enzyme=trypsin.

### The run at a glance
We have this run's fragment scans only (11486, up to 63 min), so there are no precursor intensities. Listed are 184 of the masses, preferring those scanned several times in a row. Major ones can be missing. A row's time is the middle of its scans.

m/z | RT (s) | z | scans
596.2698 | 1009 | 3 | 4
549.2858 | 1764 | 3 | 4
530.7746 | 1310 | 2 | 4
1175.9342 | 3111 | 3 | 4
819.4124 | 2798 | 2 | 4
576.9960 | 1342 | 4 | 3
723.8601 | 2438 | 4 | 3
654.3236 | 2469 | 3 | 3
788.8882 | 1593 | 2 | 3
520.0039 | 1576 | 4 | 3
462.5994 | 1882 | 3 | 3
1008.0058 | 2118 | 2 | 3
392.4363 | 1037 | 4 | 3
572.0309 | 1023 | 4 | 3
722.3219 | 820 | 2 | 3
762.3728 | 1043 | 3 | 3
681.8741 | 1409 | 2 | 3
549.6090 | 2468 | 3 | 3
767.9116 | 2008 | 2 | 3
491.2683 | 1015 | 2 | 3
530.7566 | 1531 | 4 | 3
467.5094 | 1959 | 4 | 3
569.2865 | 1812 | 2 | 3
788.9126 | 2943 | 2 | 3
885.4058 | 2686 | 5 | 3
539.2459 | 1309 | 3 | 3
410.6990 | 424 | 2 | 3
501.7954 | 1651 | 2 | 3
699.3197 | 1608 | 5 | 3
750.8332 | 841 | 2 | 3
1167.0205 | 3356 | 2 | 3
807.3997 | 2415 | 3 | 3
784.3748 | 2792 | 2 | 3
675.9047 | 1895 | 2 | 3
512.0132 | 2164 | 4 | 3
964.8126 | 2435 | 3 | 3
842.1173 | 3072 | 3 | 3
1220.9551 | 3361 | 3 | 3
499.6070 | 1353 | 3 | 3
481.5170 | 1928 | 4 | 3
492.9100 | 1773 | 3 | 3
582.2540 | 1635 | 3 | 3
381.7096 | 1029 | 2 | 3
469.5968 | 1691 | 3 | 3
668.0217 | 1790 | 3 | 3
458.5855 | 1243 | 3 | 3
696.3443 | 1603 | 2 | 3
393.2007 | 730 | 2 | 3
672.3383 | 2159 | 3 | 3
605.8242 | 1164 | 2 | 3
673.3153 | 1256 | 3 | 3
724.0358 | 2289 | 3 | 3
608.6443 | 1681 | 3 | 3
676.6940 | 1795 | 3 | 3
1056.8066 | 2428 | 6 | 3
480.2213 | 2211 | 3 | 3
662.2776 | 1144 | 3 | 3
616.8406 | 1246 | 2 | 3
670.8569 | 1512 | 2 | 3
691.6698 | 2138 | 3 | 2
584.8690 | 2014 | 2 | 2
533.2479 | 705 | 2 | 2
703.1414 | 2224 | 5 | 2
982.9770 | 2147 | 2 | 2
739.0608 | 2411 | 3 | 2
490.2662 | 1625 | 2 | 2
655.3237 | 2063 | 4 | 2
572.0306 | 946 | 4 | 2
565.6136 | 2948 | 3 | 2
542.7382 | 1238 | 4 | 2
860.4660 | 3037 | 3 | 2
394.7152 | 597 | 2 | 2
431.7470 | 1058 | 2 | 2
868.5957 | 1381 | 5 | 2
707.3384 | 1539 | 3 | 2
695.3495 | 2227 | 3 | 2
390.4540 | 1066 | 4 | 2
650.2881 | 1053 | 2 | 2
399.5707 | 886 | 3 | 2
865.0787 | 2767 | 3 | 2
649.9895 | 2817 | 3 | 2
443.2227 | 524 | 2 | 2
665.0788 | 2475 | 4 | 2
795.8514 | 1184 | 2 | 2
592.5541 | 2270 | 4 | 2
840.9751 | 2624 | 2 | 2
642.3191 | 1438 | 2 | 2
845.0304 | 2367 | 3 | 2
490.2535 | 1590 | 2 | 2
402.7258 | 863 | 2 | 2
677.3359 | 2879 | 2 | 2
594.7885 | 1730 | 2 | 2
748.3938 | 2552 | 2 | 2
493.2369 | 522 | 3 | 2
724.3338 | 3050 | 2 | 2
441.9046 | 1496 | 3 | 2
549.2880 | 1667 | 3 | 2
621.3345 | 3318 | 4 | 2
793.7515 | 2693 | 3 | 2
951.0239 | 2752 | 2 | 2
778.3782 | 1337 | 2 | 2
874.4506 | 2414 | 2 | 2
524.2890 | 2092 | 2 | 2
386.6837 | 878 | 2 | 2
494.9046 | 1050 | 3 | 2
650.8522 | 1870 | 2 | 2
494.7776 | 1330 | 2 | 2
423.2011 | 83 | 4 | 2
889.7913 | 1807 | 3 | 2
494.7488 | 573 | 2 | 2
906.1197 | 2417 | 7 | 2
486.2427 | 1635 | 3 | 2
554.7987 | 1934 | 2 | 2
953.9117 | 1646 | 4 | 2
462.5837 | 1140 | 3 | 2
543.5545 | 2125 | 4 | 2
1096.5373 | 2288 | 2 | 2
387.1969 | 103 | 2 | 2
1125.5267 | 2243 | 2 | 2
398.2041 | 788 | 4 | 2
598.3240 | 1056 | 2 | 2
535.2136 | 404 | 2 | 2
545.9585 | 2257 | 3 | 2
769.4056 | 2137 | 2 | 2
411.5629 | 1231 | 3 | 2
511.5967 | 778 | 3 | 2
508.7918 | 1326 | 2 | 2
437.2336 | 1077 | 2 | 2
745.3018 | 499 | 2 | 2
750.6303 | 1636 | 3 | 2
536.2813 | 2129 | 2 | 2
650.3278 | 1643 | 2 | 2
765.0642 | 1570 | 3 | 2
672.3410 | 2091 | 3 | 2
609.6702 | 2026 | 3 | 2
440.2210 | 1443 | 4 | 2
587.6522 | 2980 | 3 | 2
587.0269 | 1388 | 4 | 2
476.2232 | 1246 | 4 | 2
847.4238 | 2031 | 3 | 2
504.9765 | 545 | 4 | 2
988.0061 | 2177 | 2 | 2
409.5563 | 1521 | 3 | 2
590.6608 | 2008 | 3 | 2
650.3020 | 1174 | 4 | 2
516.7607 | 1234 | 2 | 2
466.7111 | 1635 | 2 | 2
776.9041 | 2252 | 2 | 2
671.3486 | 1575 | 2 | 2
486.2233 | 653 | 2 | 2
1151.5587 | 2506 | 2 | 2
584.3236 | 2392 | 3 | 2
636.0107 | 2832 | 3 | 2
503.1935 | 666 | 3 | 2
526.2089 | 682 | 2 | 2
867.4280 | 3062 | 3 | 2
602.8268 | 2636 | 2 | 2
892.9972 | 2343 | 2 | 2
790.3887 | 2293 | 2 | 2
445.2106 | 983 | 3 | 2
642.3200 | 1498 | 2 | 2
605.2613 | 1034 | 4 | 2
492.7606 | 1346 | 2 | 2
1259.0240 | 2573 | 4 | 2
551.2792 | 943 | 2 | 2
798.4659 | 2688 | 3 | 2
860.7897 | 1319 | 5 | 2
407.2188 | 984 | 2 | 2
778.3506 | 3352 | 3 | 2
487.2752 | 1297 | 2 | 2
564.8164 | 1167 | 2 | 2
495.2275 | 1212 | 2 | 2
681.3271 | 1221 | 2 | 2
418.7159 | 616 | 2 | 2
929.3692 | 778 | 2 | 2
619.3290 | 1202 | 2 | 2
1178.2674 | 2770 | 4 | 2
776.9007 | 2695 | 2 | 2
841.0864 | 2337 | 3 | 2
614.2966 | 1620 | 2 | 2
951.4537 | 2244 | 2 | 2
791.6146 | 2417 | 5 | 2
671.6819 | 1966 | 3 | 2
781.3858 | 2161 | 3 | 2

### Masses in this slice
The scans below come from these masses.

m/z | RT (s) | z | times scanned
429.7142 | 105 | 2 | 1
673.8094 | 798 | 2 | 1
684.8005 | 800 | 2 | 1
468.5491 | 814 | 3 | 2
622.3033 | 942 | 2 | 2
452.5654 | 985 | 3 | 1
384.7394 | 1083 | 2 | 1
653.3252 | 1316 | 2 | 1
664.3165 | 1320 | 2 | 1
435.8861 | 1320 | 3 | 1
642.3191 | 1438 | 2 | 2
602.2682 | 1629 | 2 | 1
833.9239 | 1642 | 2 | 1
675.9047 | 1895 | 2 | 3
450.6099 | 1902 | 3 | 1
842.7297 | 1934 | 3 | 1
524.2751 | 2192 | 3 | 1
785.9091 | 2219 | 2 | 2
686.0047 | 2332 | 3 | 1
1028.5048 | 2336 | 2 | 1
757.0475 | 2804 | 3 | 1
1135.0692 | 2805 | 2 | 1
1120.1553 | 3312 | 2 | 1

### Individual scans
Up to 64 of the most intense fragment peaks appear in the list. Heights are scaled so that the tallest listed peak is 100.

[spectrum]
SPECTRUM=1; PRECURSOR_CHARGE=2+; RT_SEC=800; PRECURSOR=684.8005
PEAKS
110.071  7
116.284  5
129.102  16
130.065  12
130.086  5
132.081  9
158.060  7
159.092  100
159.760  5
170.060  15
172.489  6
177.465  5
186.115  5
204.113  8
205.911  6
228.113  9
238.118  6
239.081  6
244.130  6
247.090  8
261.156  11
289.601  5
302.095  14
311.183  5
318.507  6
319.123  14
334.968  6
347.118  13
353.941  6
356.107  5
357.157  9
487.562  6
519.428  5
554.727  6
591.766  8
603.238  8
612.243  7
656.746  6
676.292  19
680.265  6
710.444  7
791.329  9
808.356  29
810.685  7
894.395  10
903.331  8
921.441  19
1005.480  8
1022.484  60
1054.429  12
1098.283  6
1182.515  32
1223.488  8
Labelled peaks: 261.16 [y2], 808.36 [y7], 921.44 [y8], 1022.48 [y9], 1182.52 [y10], 591.77 [y10 2+], 347.12 [b2], 554.73 [b9 2+], 129.10 [y1-H2O], 130.09 [y1-NH3], 244.13 [y2-NH3], 791.33 [y7-NH3], 603.24 [b10-NH3 2+], 319.12 [a2], 676.29 [prec-NH3 2+], 110.07 [immonium H], 159.09 [immonium W]
Putative peptide: WC(+57.02)TISTHEANK, carrying a sodium ion in place of a proton (+21.982 Da) at an undetermined site [fairly confident, 90%]

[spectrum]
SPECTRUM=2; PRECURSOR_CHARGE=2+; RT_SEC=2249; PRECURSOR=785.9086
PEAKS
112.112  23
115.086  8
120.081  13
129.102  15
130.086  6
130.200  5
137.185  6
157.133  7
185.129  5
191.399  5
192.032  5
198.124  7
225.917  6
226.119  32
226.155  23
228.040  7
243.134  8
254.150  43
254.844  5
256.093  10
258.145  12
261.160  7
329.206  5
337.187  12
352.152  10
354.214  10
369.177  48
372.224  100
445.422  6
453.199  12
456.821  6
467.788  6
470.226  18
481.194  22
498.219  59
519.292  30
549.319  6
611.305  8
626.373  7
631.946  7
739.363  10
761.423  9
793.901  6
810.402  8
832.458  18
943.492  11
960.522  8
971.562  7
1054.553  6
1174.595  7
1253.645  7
Labelled peaks: 372.22 [y3], 519.29 [y4], 761.42 [y6], 832.46 [y7], 960.52 [y8], 254.15 [b2], 369.18 [b3], 498.22 [b4], 611.31 [b5], 739.36 [b6], 810.40 [b7], 129.10 [y1-H2O], 130.09 [y1-NH3], 258.15 [y2-NH3], 354.21 [y3-H2O], 943.49 [y8-NH3], 352.15 [b3-NH3], 481.19 [b4-NH3], 112.11 [a1], 226.16 [a2], 470.23 [a4], 157.13 [internal AL-CO], 185.13 [internal AL], 198.12 [internal PQ-CO], 226.12 [internal PQ], 243.13 [internal EI], 120.08 [immonium F]
Putative peptide: (+26.02)-INDEIQALEFPQK [fairly confident, 90%]

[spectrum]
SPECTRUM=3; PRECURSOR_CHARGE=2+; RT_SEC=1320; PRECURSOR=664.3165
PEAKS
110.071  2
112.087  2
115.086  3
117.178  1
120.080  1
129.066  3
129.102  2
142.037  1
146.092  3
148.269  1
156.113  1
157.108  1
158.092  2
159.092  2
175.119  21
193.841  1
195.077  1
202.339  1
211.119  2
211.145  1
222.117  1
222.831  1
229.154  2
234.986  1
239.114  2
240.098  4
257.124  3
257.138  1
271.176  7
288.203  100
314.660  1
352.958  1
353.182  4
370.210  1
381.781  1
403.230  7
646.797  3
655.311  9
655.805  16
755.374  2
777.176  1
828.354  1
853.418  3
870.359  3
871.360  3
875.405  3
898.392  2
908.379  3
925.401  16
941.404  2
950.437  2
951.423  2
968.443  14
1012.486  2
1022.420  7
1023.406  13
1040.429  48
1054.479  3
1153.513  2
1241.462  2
Labelled peaks: 175.12 [y1], 288.20 [y2], 403.23 [y3], 257.12 [b2], 370.21 [b3], 925.40 [b8], 1040.43 [b9], 1153.51 [b10], 157.11 [y1-H2O], 158.09 [y1-NH3], 271.18 [y2-NH3], 870.36 [y7-NH3], 941.40 [y8-NH3], 1054.48 [y9-NH3], 239.11 [b2-H2O], 240.10 [b2-NH3], 353.18 [b3-NH3], 908.38 [b8-NH3], 1022.42 [b9-H2O], 1023.41 [b9-NH3], 655.31 [prec-H2O 2+], 655.81 [prec-NH3 2+], 112.09 [immonium R-NH3]
Putative peptide: QQLAPYSDDLR with a sodium ion in place of a proton (+21.982 Da); the site is not settled [fairly confident, 90%]

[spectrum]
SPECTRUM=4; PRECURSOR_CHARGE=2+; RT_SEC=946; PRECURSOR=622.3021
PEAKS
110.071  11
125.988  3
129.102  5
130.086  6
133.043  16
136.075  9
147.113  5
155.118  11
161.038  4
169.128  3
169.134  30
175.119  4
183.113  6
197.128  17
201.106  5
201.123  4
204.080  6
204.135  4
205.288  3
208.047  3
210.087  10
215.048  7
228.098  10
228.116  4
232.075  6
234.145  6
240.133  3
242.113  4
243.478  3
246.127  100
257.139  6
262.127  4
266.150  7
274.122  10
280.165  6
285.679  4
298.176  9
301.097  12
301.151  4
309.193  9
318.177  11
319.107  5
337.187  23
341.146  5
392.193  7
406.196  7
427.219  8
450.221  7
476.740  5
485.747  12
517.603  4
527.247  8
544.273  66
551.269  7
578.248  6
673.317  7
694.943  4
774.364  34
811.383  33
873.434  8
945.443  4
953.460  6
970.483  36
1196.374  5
Labelled peaks: 147.11 [y1], 204.14 [y2], 318.18 [y3], 544.27 [y5], 673.32 [y6], 774.36 [y7], 873.43 [y8], 970.48 [y9], 485.75 [y9 2+], 274.12 [b2], 129.10 [y1-H2O], 130.09 [y1-NH3], 301.15 [y3-NH3], 527.25 [y5-NH3], 953.46 [y9-NH3], 476.74 [y9-H2O 2+], 133.04 [a1], 246.13 [a2], 169.13 [internal PV-CO], 183.11 [internal VT-H2O], 197.13 [internal PV], 201.12 [internal VT], 280.17 [internal PVT-H2O], 298.18 [internal PVT], 341.15 [internal PEN], 427.22 [internal PVTE]
Putative peptide: C(+57.02)LPVTEPENGK [confident, 99%]

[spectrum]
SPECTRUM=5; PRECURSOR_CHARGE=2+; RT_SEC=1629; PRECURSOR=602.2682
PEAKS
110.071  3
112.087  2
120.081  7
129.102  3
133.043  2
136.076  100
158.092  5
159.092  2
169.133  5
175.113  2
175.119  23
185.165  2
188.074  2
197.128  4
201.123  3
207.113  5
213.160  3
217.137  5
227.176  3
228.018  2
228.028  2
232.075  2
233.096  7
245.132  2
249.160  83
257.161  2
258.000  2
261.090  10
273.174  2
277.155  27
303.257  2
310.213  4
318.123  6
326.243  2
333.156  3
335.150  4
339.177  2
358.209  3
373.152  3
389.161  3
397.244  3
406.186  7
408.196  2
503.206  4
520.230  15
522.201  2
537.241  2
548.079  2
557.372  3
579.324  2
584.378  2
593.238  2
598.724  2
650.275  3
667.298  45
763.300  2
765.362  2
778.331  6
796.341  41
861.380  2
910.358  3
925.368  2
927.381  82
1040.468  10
Labelled peaks: 175.12 [y1], 335.15 [y2], 406.19 [y3], 520.23 [y4], 667.30 [y5], 796.34 [y6], 927.38 [y7], 1040.47 [y8], 277.16 [b2], 408.20 [b3], 537.24 [b4], 158.09 [y1-NH3], 318.12 [y2-NH3], 389.16 [y3-NH3], 503.21 [y4-NH3], 650.28 [y5-NH3], 778.33 [y6-H2O], 910.36 [y7-NH3], 249.16 [a2], 217.14 [internal LM-CO], 232.08 [internal AC(+57.02)], 233.10 [internal ME-CO], 245.13 [internal LM], 261.09 [internal ME], 333.16 [internal FNA], 522.20 [internal MEFN], 112.09 [immonium R-NH3], 120.08 [immonium F], 133.04 [immonium C(cam)], 136.08 [immonium Y]
Putative peptide: YLMEFNAC(+57.02)R [confident, 99%]

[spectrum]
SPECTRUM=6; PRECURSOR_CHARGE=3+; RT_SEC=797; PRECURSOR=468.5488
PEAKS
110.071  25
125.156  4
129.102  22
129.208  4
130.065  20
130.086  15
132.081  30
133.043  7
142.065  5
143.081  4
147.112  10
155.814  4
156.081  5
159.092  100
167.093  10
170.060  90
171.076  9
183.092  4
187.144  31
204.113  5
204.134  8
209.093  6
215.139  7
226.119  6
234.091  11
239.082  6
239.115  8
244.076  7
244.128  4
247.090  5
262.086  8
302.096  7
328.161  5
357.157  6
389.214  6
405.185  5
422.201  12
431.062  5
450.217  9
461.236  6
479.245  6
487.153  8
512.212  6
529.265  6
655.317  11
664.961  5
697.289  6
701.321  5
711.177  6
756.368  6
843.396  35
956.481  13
Labelled peaks: 147.11 [y1], 461.24 [y4], 655.32 [y5], 328.16 [y5 2+], 756.37 [y6], 843.40 [y7], 422.20 [y7 2+], 956.48 [y8], 529.27 [y9 2+], 129.10 [y1-H2O], 130.09 [y1-NH3], 244.13 [y2-NH3], 512.21 [internal STH(+57.02)E], 110.07 [immonium H], 133.04 [immonium C(cam)], 159.09 [immonium W]
Putative peptide: WC(+57.02)TISTH(+57.02)EANK [leaning, 70%]

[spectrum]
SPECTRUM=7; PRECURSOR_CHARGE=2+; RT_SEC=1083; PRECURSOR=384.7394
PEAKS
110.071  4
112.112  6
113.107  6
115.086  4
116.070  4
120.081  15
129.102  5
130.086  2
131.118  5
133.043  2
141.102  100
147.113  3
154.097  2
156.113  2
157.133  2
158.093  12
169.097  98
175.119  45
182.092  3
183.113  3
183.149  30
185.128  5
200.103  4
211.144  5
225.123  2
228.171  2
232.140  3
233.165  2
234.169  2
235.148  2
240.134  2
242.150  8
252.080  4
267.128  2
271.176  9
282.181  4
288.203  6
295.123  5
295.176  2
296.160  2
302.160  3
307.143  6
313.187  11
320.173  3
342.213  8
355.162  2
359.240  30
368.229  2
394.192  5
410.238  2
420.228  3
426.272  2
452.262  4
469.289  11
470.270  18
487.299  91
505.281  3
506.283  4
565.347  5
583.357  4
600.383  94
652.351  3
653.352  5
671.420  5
Labelled peaks: 175.12 [y1], 288.20 [y2], 359.24 [y3], 487.30 [y4], 600.38 [y5], 671.42 [y6], 169.10 [b2], 282.18 [b3], 410.24 [b4], 158.09 [y1-NH3], 271.18 [y2-NH3], 342.21 [y3-NH3], 469.29 [y4-H2O], 470.27 [y4-NH3], 583.36 [y5-NH3], 141.10 [a2], 157.13 [internal AI-CO], 185.13 [internal AI], 200.10 [internal QA], 242.15 [internal IQ], 313.19 [internal AIQ], 426.27 [internal IQAL]
Putative peptide: (+26.02)-AAIQALR [fairly confident, 90%]

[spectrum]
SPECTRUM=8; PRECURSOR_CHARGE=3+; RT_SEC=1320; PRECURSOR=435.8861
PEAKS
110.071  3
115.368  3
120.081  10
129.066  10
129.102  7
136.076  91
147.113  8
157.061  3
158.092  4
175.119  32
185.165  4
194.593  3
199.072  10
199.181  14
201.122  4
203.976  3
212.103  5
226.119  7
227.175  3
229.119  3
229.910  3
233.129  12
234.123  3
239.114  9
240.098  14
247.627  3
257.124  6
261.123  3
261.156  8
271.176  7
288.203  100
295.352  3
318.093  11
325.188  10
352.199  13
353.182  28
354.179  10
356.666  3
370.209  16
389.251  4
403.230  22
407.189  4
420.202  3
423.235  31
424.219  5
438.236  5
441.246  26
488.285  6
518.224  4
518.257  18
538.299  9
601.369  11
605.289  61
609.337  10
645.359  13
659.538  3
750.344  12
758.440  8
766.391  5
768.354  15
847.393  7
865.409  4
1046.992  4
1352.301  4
Against scan 3, this peptide measures about 21.98 Da lighter. The peaks in common include that scan's b2, b3, y1, y2 and y3.
Labelled peaks: 175.12 [y1], 288.20 [y2], 403.23 [y3], 518.26 [y4], 605.29 [y5], 768.35 [y6], 865.41 [y7], 257.12 [b2], 370.21 [b3], 441.25 [b4], 538.30 [b5], 158.09 [y1-NH3], 271.18 [y2-NH3], 750.34 [y6-H2O], 847.39 [y7-H2O], 239.11 [b2-H2O], 240.10 [b2-NH3], 352.20 [b3-H2O], 353.18 [b3-NH3], 423.24 [b4-H2O], 424.22 [b4-NH3], 201.12 [internal DL-CO], 229.12 [internal DL], 233.13 [internal PY-CO], 261.12 [internal PY], 318.09 [internal SDD], 136.08 [immonium Y]
Putative peptide: QQLAPYSDDLR [confident, 99%]

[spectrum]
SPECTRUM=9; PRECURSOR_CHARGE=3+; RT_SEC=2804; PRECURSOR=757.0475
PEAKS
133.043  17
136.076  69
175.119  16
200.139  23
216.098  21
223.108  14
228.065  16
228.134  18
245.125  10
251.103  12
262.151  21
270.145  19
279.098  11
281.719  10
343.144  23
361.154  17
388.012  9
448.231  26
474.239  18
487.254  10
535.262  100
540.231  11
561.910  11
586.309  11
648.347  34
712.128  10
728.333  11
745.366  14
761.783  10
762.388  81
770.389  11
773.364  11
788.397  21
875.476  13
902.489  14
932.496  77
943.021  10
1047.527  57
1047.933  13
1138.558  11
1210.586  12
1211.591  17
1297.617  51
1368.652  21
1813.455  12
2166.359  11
Labelled peaks: 175.12 [y1], 262.15 [y2], 448.23 [y3], 535.26 [y4], 648.35 [y5], 762.39 [y6], 875.48 [y7], 932.50 [y8], 1047.53 [y9], 1210.59 [y10], 1297.62 [y11], 1368.65 [y12], 361.15 [b3], 474.24 [b4], 788.40 [b7], 245.13 [y2-NH3], 745.37 [y6-NH3], 343.14 [b3-H2O], 770.39 [b7-H2O], 200.14 [internal NL-CO], 216.10 [internal TN], 223.11 [internal SY-CO], 228.13 [internal NL], 251.10 [internal SY], 279.10 [internal YD], 133.04 [immonium C(cam)], 136.08 [immonium Y], 1211.59 [y10 iso1]
Putative peptide: LSC(+57.02)LVTNLASYDGLNISWSR [confident, 99%]

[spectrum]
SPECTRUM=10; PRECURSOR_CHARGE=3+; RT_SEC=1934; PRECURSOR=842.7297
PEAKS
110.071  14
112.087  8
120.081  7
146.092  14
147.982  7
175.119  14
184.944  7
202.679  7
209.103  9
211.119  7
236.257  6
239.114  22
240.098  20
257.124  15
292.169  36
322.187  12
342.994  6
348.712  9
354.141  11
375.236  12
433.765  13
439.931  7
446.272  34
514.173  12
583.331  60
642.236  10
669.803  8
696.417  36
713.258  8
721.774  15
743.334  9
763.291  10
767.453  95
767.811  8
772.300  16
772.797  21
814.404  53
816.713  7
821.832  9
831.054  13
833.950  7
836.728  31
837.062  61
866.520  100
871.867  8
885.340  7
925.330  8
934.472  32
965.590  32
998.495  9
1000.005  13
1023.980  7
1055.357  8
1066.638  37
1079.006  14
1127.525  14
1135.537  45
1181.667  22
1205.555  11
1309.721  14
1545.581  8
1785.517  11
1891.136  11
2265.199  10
Labelled peaks: none
Putative peptide: unknown

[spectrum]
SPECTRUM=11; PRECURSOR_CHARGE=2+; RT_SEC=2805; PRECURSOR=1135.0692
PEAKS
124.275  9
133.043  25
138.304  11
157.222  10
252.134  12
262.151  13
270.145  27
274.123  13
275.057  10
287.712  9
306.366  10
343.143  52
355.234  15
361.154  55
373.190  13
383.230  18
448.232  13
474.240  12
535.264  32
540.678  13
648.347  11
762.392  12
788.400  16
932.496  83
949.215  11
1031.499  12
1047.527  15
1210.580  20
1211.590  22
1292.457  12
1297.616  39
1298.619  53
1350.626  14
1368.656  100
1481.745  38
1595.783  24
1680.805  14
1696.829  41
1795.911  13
Same neutral mass as scan 9, in a different charge state and at about the same time. The peaks in common include scan 9's y4, y5, y6, y8, y9, y10, y11 and y12.
Labelled peaks: 262.15 [y2], 448.23 [y3], 535.26 [y4], 648.35 [y5], 762.39 [y6], 932.50 [y8], 1047.53 [y9], 1210.58 [y10], 1297.62 [y11], 1368.66 [y12], 1481.75 [y13], 1595.78 [y14], 1696.83 [y15], 1795.91 [y16], 361.15 [b3], 474.24 [b4], 788.40 [b7], 343.14 [b3-H2O], 274.12 [internal C(+57.02)L], 373.19 [internal C(+57.02)LV], 133.04 [immonium C(cam)], 1211.59 [y10 iso1], 1298.62 [y11 iso1]
Putative peptide: LSC(+57.02)LVTNLASYDGLNISWSR [confident, 99%]

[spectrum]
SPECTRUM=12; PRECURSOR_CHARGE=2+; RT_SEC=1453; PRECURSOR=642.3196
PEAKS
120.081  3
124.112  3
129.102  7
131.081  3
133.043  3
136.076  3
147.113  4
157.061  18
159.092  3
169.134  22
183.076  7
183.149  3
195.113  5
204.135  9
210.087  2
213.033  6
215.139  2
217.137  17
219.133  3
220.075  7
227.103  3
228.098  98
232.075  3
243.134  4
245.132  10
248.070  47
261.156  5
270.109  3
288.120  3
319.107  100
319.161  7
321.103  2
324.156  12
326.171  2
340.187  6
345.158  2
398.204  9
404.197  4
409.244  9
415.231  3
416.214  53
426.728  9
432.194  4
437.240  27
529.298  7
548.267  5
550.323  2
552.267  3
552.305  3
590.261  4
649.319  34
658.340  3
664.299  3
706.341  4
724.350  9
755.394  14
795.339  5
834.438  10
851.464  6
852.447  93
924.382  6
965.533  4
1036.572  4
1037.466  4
Labelled peaks: 147.11 [y1], 204.14 [y2], 319.16 [y3], 416.21 [y4], 529.30 [y5], 658.34 [y6], 755.39 [y7], 852.45 [y8], 426.73 [y8 2+], 965.53 [y9], 1036.57 [y10], 248.07 [b2], 319.11 [b3], 432.19 [b4], 129.10 [y1-H2O], 398.20 [y4-H2O], 834.44 [y8-H2O], 220.08 [a2], 404.20 [a4], 195.11 [internal PP], 215.14 [internal EL-CO], 227.10 [internal PE], 232.08 [internal C(+57.02)A], 243.13 [internal EL], 270.11 [internal PN(+0.98)G], 324.16 [internal PPE], 326.17 [internal LPN(+0.98)], 340.19 [internal PEL], 345.16 [internal C(+57.02)AL], 437.24 [internal LPPE], 552.27 [internal PELPN(+0.98)], 649.32 [internal PPELPN(+0.98)], 133.04 [immonium C(cam)]
Putative peptide: SC(+57.02)ALPPELPN(+0.98)GK [confident, 99%]

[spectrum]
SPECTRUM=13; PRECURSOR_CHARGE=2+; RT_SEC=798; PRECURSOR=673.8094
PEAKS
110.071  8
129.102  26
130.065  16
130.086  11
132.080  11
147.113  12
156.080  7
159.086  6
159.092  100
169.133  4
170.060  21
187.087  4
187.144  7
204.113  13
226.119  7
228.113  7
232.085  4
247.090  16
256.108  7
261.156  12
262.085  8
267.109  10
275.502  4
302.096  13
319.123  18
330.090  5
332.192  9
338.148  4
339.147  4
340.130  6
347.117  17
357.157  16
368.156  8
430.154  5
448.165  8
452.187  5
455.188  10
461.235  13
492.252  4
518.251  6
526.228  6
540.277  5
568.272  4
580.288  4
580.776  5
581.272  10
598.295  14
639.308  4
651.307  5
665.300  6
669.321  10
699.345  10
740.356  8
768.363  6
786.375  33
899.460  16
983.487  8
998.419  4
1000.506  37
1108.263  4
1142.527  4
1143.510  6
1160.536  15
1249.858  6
Relative to scan 1, this peptide measures about 21.98 Da lighter. Shared peaks include that scan's b2 and y2. Shifted by that mass, divided by the ion's charge: that scan's y7 to 786.38, y8 to 899.46, y9 to 1000.51, y10 to 1160.54, y10 2+ to 580.78.
Labelled peaks: 147.11 [y1], 261.16 [y2], 332.19 [y3], 461.24 [y4], 598.30 [y5], 699.35 [y6], 786.38 [y7], 899.46 [y8], 1000.51 [y9], 1160.54 [y10], 580.78 [y10 2+], 347.12 [b2], 448.17 [b3], 129.10 [y1-H2O], 130.09 [y1-NH3], 580.29 [y5-H2O], 581.27 [y5-NH3], 768.36 [y7-H2O], 983.49 [y9-NH3], 1142.53 [y10-H2O], 1143.51 [y10-NH3], 430.15 [b3-H2O], 319.12 [a2], 665.30 [prec-NH3 2+], 262.09 [internal C(+57.02)T], 267.11 [internal HE], 338.15 [internal HEA], 368.16 [internal THE], 452.19 [internal HEAN], 455.19 [internal STHE], 110.07 [immonium H], 159.09 [immonium W]
Putative peptide: WC(+57.02)TISTHEANK [confident, 99%]

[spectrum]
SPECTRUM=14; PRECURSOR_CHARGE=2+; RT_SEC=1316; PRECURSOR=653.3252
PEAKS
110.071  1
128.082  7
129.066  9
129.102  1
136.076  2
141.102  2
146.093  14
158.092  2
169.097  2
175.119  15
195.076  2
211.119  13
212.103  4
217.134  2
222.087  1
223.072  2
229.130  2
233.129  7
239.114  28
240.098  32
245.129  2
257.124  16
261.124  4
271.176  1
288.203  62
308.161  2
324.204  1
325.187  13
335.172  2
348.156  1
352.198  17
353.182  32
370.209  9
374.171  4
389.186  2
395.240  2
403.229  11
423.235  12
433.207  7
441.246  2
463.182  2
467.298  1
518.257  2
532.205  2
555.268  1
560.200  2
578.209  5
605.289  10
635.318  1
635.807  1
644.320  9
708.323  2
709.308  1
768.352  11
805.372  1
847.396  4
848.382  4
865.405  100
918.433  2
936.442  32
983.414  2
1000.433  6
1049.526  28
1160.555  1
Same neutral mass as scan 8, in a different charge state and at about the same time. Recurring here: scan 8's b4, y1, y2, y3, y4, y5, y6 and y7.
Labelled peaks: 175.12 [y1], 288.20 [y2], 403.23 [y3], 518.26 [y4], 605.29 [y5], 768.35 [y6], 865.41 [y7], 433.21 [y7 2+], 936.44 [y8], 1049.53 [y9], 257.12 [b2], 370.21 [b3], 441.25 [b4], 158.09 [y1-NH3], 271.18 [y2-NH3], 847.40 [y7-H2O], 848.38 [y7-NH3], 918.43 [y8-H2O], 1160.56 [y10-NH3], 239.11 [b2-H2O], 240.10 [b2-NH3], 352.20 [b3-H2O], 353.18 [b3-NH3], 423.24 [b4-H2O], 1000.43 [b9-H2O], 229.13 [a2], 644.32 [prec-H2O 2+], 141.10 [internal AP-CO], 169.10 [internal AP], 233.13 [internal PY-CO], 261.12 [internal PY], 348.16 [internal PYS], 463.18 [internal PYSD], 578.21 [internal PYSDD], 136.08 [immonium Y]
Putative peptide: QQLAPYSDDLR [confident, 99%]

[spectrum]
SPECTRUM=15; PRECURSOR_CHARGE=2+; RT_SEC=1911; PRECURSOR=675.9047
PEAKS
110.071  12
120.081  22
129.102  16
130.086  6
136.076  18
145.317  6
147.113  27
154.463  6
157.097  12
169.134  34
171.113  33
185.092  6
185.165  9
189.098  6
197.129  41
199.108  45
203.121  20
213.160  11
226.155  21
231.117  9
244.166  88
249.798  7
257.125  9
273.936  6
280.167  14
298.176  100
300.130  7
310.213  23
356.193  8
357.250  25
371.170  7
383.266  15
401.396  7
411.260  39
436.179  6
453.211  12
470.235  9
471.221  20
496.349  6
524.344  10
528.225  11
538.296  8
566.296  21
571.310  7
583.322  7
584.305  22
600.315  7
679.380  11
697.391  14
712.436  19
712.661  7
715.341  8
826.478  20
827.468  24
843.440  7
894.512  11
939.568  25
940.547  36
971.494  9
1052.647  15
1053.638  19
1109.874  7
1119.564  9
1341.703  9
Labelled peaks: 147.11 [y1], 244.17 [y2], 357.25 [y3], 712.44 [y7], 827.47 [y8], 940.55 [y9], 1053.64 [y10], 199.11 [b2], 298.18 [b3], 411.26 [b4], 524.34 [b5], 129.10 [y1-H2O], 130.09 [y1-NH3], 226.16 [y2-H2O], 280.17 [b3-H2O], 171.11 [a2], 383.27 [a4], 496.35 [a5], 169.13 [internal PV-CO], 185.17 [internal VI-CO], 197.13 [internal PV], 213.16 [internal VI], 257.13 [internal GQA], 310.21 [internal PVI], 356.19 [internal GQAV]
Putative peptide: TPVILN(+0.98)GQAVLPK [confident, 98%]

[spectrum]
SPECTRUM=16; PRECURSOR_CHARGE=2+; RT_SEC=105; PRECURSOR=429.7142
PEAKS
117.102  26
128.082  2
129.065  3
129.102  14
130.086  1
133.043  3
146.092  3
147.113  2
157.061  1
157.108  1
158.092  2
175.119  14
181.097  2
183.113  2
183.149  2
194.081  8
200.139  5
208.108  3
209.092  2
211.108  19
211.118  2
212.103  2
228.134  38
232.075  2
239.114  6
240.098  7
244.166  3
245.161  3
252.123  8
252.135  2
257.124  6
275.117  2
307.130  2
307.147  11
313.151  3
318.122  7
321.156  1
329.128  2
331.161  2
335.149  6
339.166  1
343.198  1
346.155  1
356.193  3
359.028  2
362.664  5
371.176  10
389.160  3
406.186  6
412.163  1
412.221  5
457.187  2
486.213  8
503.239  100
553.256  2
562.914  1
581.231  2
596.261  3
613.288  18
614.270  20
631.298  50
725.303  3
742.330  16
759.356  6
Labelled peaks: 175.12 [y1], 335.15 [y2], 406.19 [y3], 503.24 [y4], 252.12 [y4 2+], 631.30 [y5], 759.36 [y6], 228.13 [b2], 356.19 [b3], 157.11 [y1-H2O], 158.09 [y1-NH3], 318.12 [y2-NH3], 389.16 [y3-NH3], 486.21 [y4-NH3], 614.27 [y5-NH3], 742.33 [y6-NH3], 211.11 [b2-NH3], 339.17 [b3-NH3], 200.14 [a2], 232.08 [internal AC(+57.02)], 257.12 [internal QQ], 329.13 [internal PAC(+57.02)], 457.19 [internal QPAC(+57.02)], 133.04 [immonium C(cam)]
Putative peptide: VQQPAC(+57.02)R [confident, 99%]

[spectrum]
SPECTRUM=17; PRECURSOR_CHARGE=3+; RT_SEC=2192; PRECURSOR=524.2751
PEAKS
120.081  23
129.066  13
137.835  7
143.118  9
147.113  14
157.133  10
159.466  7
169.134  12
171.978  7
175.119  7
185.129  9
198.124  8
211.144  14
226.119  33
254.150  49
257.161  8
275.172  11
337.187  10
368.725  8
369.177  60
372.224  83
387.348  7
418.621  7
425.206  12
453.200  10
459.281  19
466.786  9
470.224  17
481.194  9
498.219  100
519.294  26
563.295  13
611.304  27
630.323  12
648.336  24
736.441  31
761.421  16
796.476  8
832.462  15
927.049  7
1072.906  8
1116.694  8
Same neutral mass as scan 2, at another charge. Shared peaks include that scan's b2, b3, b4, b5, y3, y4, y6 and y7.
Labelled peaks: 147.11 [y1], 275.17 [y2], 372.22 [y3], 519.29 [y4], 648.34 [y5], 761.42 [y6], 832.46 [y7], 254.15 [b2], 369.18 [b3], 498.22 [b4], 611.30 [b5], 257.16 [y2-H2O], 630.32 [y5-H2O], 481.19 [b4-NH3], 470.22 [a4], 157.13 [internal AL-CO], 185.13 [internal AL], 198.12 [internal PQ-CO], 226.12 [internal PQ], 120.08 [immonium F]
Putative peptide: (+26.02)-INDEIQALEFPQK [fairly confident, 90%]

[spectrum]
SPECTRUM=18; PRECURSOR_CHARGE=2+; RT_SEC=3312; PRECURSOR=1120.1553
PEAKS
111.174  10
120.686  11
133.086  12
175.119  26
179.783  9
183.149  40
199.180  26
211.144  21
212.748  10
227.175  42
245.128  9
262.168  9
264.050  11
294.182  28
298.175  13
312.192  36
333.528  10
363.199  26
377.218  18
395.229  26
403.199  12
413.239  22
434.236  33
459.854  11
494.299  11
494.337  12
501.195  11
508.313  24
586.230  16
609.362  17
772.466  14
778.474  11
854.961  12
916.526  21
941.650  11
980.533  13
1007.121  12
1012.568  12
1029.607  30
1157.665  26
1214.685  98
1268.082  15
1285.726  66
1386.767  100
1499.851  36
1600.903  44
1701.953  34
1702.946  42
Labelled peaks: 175.12 [y1], 363.20 [y3], 434.24 [y4], 916.53 [y8], 1029.61 [y9], 1157.67 [y10], 1214.69 [y11], 1285.73 [y12], 1386.77 [y13], 1499.85 [y14], 1600.90 [y15], 1701.95 [y16], 227.18 [b2], 199.18 [a2], 183.15 [internal PL-CO], 211.14 [internal PL], 294.18 [internal LTP-H2O], 312.19 [internal LTP], 413.24 [internal TPLT], 1702.95 [y16 iso1]
Putative peptide: LLTPLTTLTAGQIQQLLASTR [confident, 99%]

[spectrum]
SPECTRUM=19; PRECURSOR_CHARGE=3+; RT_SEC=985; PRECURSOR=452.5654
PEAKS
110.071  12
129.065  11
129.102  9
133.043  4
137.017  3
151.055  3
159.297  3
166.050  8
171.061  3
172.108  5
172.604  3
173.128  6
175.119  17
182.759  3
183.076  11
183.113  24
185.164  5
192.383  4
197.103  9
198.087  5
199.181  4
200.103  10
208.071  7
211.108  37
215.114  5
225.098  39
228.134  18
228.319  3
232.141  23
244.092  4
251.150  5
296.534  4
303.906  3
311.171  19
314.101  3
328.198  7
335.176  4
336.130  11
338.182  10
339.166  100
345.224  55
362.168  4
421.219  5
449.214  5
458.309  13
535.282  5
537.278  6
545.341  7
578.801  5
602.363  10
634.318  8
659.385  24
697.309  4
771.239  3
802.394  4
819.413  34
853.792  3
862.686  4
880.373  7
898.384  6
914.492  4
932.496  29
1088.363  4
Labelled peaks: 175.12 [y1], 232.14 [y2], 345.22 [y3], 458.31 [y4], 545.34 [y5], 602.36 [y6], 659.39 [y7], 819.41 [y8], 932.50 [y9], 535.28 [y10 2+], 578.80 [y11 2+], 200.10 [b2], 537.28 [b5], 697.31 [b6], 898.38 [b9], 215.11 [y2-NH3], 328.20 [y3-NH3], 802.39 [y8-NH3], 914.49 [y9-H2O], 634.32 [y12-NH3 2+], 183.08 [b2-NH3], 880.37 [b9-H2O], 172.11 [a2], 197.10 [internal SH-CO], 225.10 [internal SH], 251.15 [internal HL], 338.18 [internal SHL], 110.07 [immonium H], 133.04 [immonium C(cam)]
Putative peptide: AQSHLC(+57.02)GGSIIGR [confident, 99%]

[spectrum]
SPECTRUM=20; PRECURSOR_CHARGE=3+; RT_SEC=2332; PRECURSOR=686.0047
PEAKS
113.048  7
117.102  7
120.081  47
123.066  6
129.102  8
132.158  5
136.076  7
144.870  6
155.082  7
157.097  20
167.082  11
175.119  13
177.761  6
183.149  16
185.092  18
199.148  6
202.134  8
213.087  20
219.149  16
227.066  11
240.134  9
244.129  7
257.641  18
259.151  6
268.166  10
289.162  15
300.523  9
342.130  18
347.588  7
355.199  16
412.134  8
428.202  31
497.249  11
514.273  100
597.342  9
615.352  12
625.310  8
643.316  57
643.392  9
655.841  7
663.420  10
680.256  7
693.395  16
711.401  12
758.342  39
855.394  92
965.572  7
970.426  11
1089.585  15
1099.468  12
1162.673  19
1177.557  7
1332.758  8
Labelled peaks: 175.12 [y1], 289.16 [y2], 514.27 [y4], 257.64 [y4 2+], 643.32 [y5], 758.34 [y6], 855.39 [y7], 428.20 [y7 2+], 970.43 [y8], 1099.47 [y9], 157.10 [b2], 244.13 [b3], 711.40 [b8], 497.25 [y4-NH3], 625.31 [y5-H2O], 693.40 [b8-H2O], 129.10 [a2], 167.08 [internal SP-H2O], 185.09 [internal SP], 213.09 [internal DP], 268.17 [internal PLG], 342.13 [internal EDP], 355.20 [internal GSPL], 615.35 [internal PLGSLF], 120.08 [immonium F]
Putative peptide: VGSPLGSLFVEDPDEPQNR [confident, 99%]

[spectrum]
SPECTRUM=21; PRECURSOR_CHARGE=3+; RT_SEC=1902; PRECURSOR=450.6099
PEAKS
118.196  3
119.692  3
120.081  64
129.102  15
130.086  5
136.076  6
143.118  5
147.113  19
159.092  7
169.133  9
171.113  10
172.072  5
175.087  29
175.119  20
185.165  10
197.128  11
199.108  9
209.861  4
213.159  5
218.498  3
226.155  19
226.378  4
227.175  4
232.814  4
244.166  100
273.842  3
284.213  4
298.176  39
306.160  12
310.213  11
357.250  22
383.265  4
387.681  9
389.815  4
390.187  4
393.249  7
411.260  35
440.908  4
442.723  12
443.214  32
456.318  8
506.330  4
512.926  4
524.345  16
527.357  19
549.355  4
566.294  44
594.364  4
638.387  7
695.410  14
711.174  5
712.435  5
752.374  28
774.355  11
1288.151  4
Compared with scan 15, this peptide measures about 0.99 Da lighter. Shared peaks include that scan's b2, b3, b4, b5, y1, y2, y3 and y7.
Labelled peaks: 147.11 [y1], 244.17 [y2], 357.25 [y3], 456.32 [y4], 527.36 [y5], 712.44 [y7], 199.11 [b2], 298.18 [b3], 411.26 [b4], 524.35 [b5], 638.39 [b6], 695.41 [b7], 129.10 [y1-H2O], 130.09 [y1-NH3], 226.16 [y2-H2O], 393.25 [b4-H2O], 506.33 [b5-H2O], 171.11 [a2], 383.27 [a4], 169.13 [internal PV-CO], 172.07 [internal NG], 185.17 [internal VI-CO], 197.13 [internal PV], 213.16 [internal VI], 227.18 [internal IL], 310.21 [internal PVI], 594.36 [internal PVILNG]
Putative peptide: TPVILNGQAVLPK [confident, 99%]

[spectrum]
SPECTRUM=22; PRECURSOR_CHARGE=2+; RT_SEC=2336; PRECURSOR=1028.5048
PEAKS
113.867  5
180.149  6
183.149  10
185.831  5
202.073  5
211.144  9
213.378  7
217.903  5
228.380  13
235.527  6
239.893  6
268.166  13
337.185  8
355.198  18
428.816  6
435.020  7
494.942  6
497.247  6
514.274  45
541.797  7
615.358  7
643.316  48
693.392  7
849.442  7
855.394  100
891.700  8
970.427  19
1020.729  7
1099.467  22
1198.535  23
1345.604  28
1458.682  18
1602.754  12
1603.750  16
Same neutral mass as scan 20, in a different charge state and at about the same time. Recurring here: scan 20's y4, y5, y7, y8 and y9.
Labelled peaks: 514.27 [y4], 643.32 [y5], 855.39 [y7], 970.43 [y8], 1099.47 [y9], 1198.54 [y10], 1345.60 [y11], 1458.68 [y12], 1602.75 [y14], 497.25 [y4-NH3], 693.39 [b8-H2O], 183.15 [internal PL-CO], 211.14 [internal PL], 268.17 [internal PLG], 355.20 [internal GSPL], 1603.75 [y14 iso1]
Putative peptide: VGSPLGSLFVEDPDEPQNR [confident, 99%]

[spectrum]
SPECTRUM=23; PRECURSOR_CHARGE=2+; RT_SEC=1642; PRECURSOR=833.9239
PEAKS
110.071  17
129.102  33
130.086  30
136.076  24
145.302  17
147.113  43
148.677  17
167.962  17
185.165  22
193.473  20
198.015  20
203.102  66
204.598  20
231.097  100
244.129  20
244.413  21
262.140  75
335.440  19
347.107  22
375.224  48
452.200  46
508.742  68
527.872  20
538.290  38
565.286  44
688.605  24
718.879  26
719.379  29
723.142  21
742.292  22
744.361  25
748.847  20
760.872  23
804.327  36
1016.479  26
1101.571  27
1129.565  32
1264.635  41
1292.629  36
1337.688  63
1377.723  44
Labelled peaks: none
Putative peptide: no confident match

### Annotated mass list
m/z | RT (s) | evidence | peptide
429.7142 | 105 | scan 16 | VQQPAC(+57.02)R
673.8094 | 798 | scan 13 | WC(+57.02)TISTHEANK
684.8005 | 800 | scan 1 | WC(+57.02)TISTHEANK and a sodium ion in place of a proton (+21.982 Da), position not fixed by the fragments
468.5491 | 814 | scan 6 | WC(+57.02)TISTH(+57.02)EANK (uncertain)
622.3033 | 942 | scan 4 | C(+57.02)LPVTEPENGK
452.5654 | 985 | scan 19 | AQSHLC(+57.02)GGSIIGR
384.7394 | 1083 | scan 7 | (+26.02)-AAIQALR
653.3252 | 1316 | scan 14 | QQLAPYSDDLR
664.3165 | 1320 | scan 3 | QQLAPYSDDLR plus a sodium ion in place of a proton (+21.982 Da), site not determined
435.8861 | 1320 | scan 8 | QQLAPYSDDLR
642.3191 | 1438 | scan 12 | SC(+57.02)ALPPELPN(+0.98)GK
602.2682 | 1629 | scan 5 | YLMEFNAC(+57.02)R
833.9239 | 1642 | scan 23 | no label
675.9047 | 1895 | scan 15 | TPVILN(+0.98)GQAVLPK
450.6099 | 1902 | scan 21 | TPVILNGQAVLPK
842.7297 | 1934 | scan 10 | no label
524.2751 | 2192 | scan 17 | (+26.02)-INDEIQALEFPQK
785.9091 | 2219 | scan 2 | (+26.02)-INDEIQALEFPQK
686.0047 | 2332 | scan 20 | VGSPLGSLFVEDPDEPQNR
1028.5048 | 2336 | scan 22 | VGSPLGSLFVEDPDEPQNR
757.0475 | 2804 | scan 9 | LSC(+57.02)LVTNLASYDGLNISWSR
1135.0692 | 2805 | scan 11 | LSC(+57.02)LVTNLASYDGLNISWSR
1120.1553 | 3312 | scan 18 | LLTPLTTLTAGQIQQLLASTR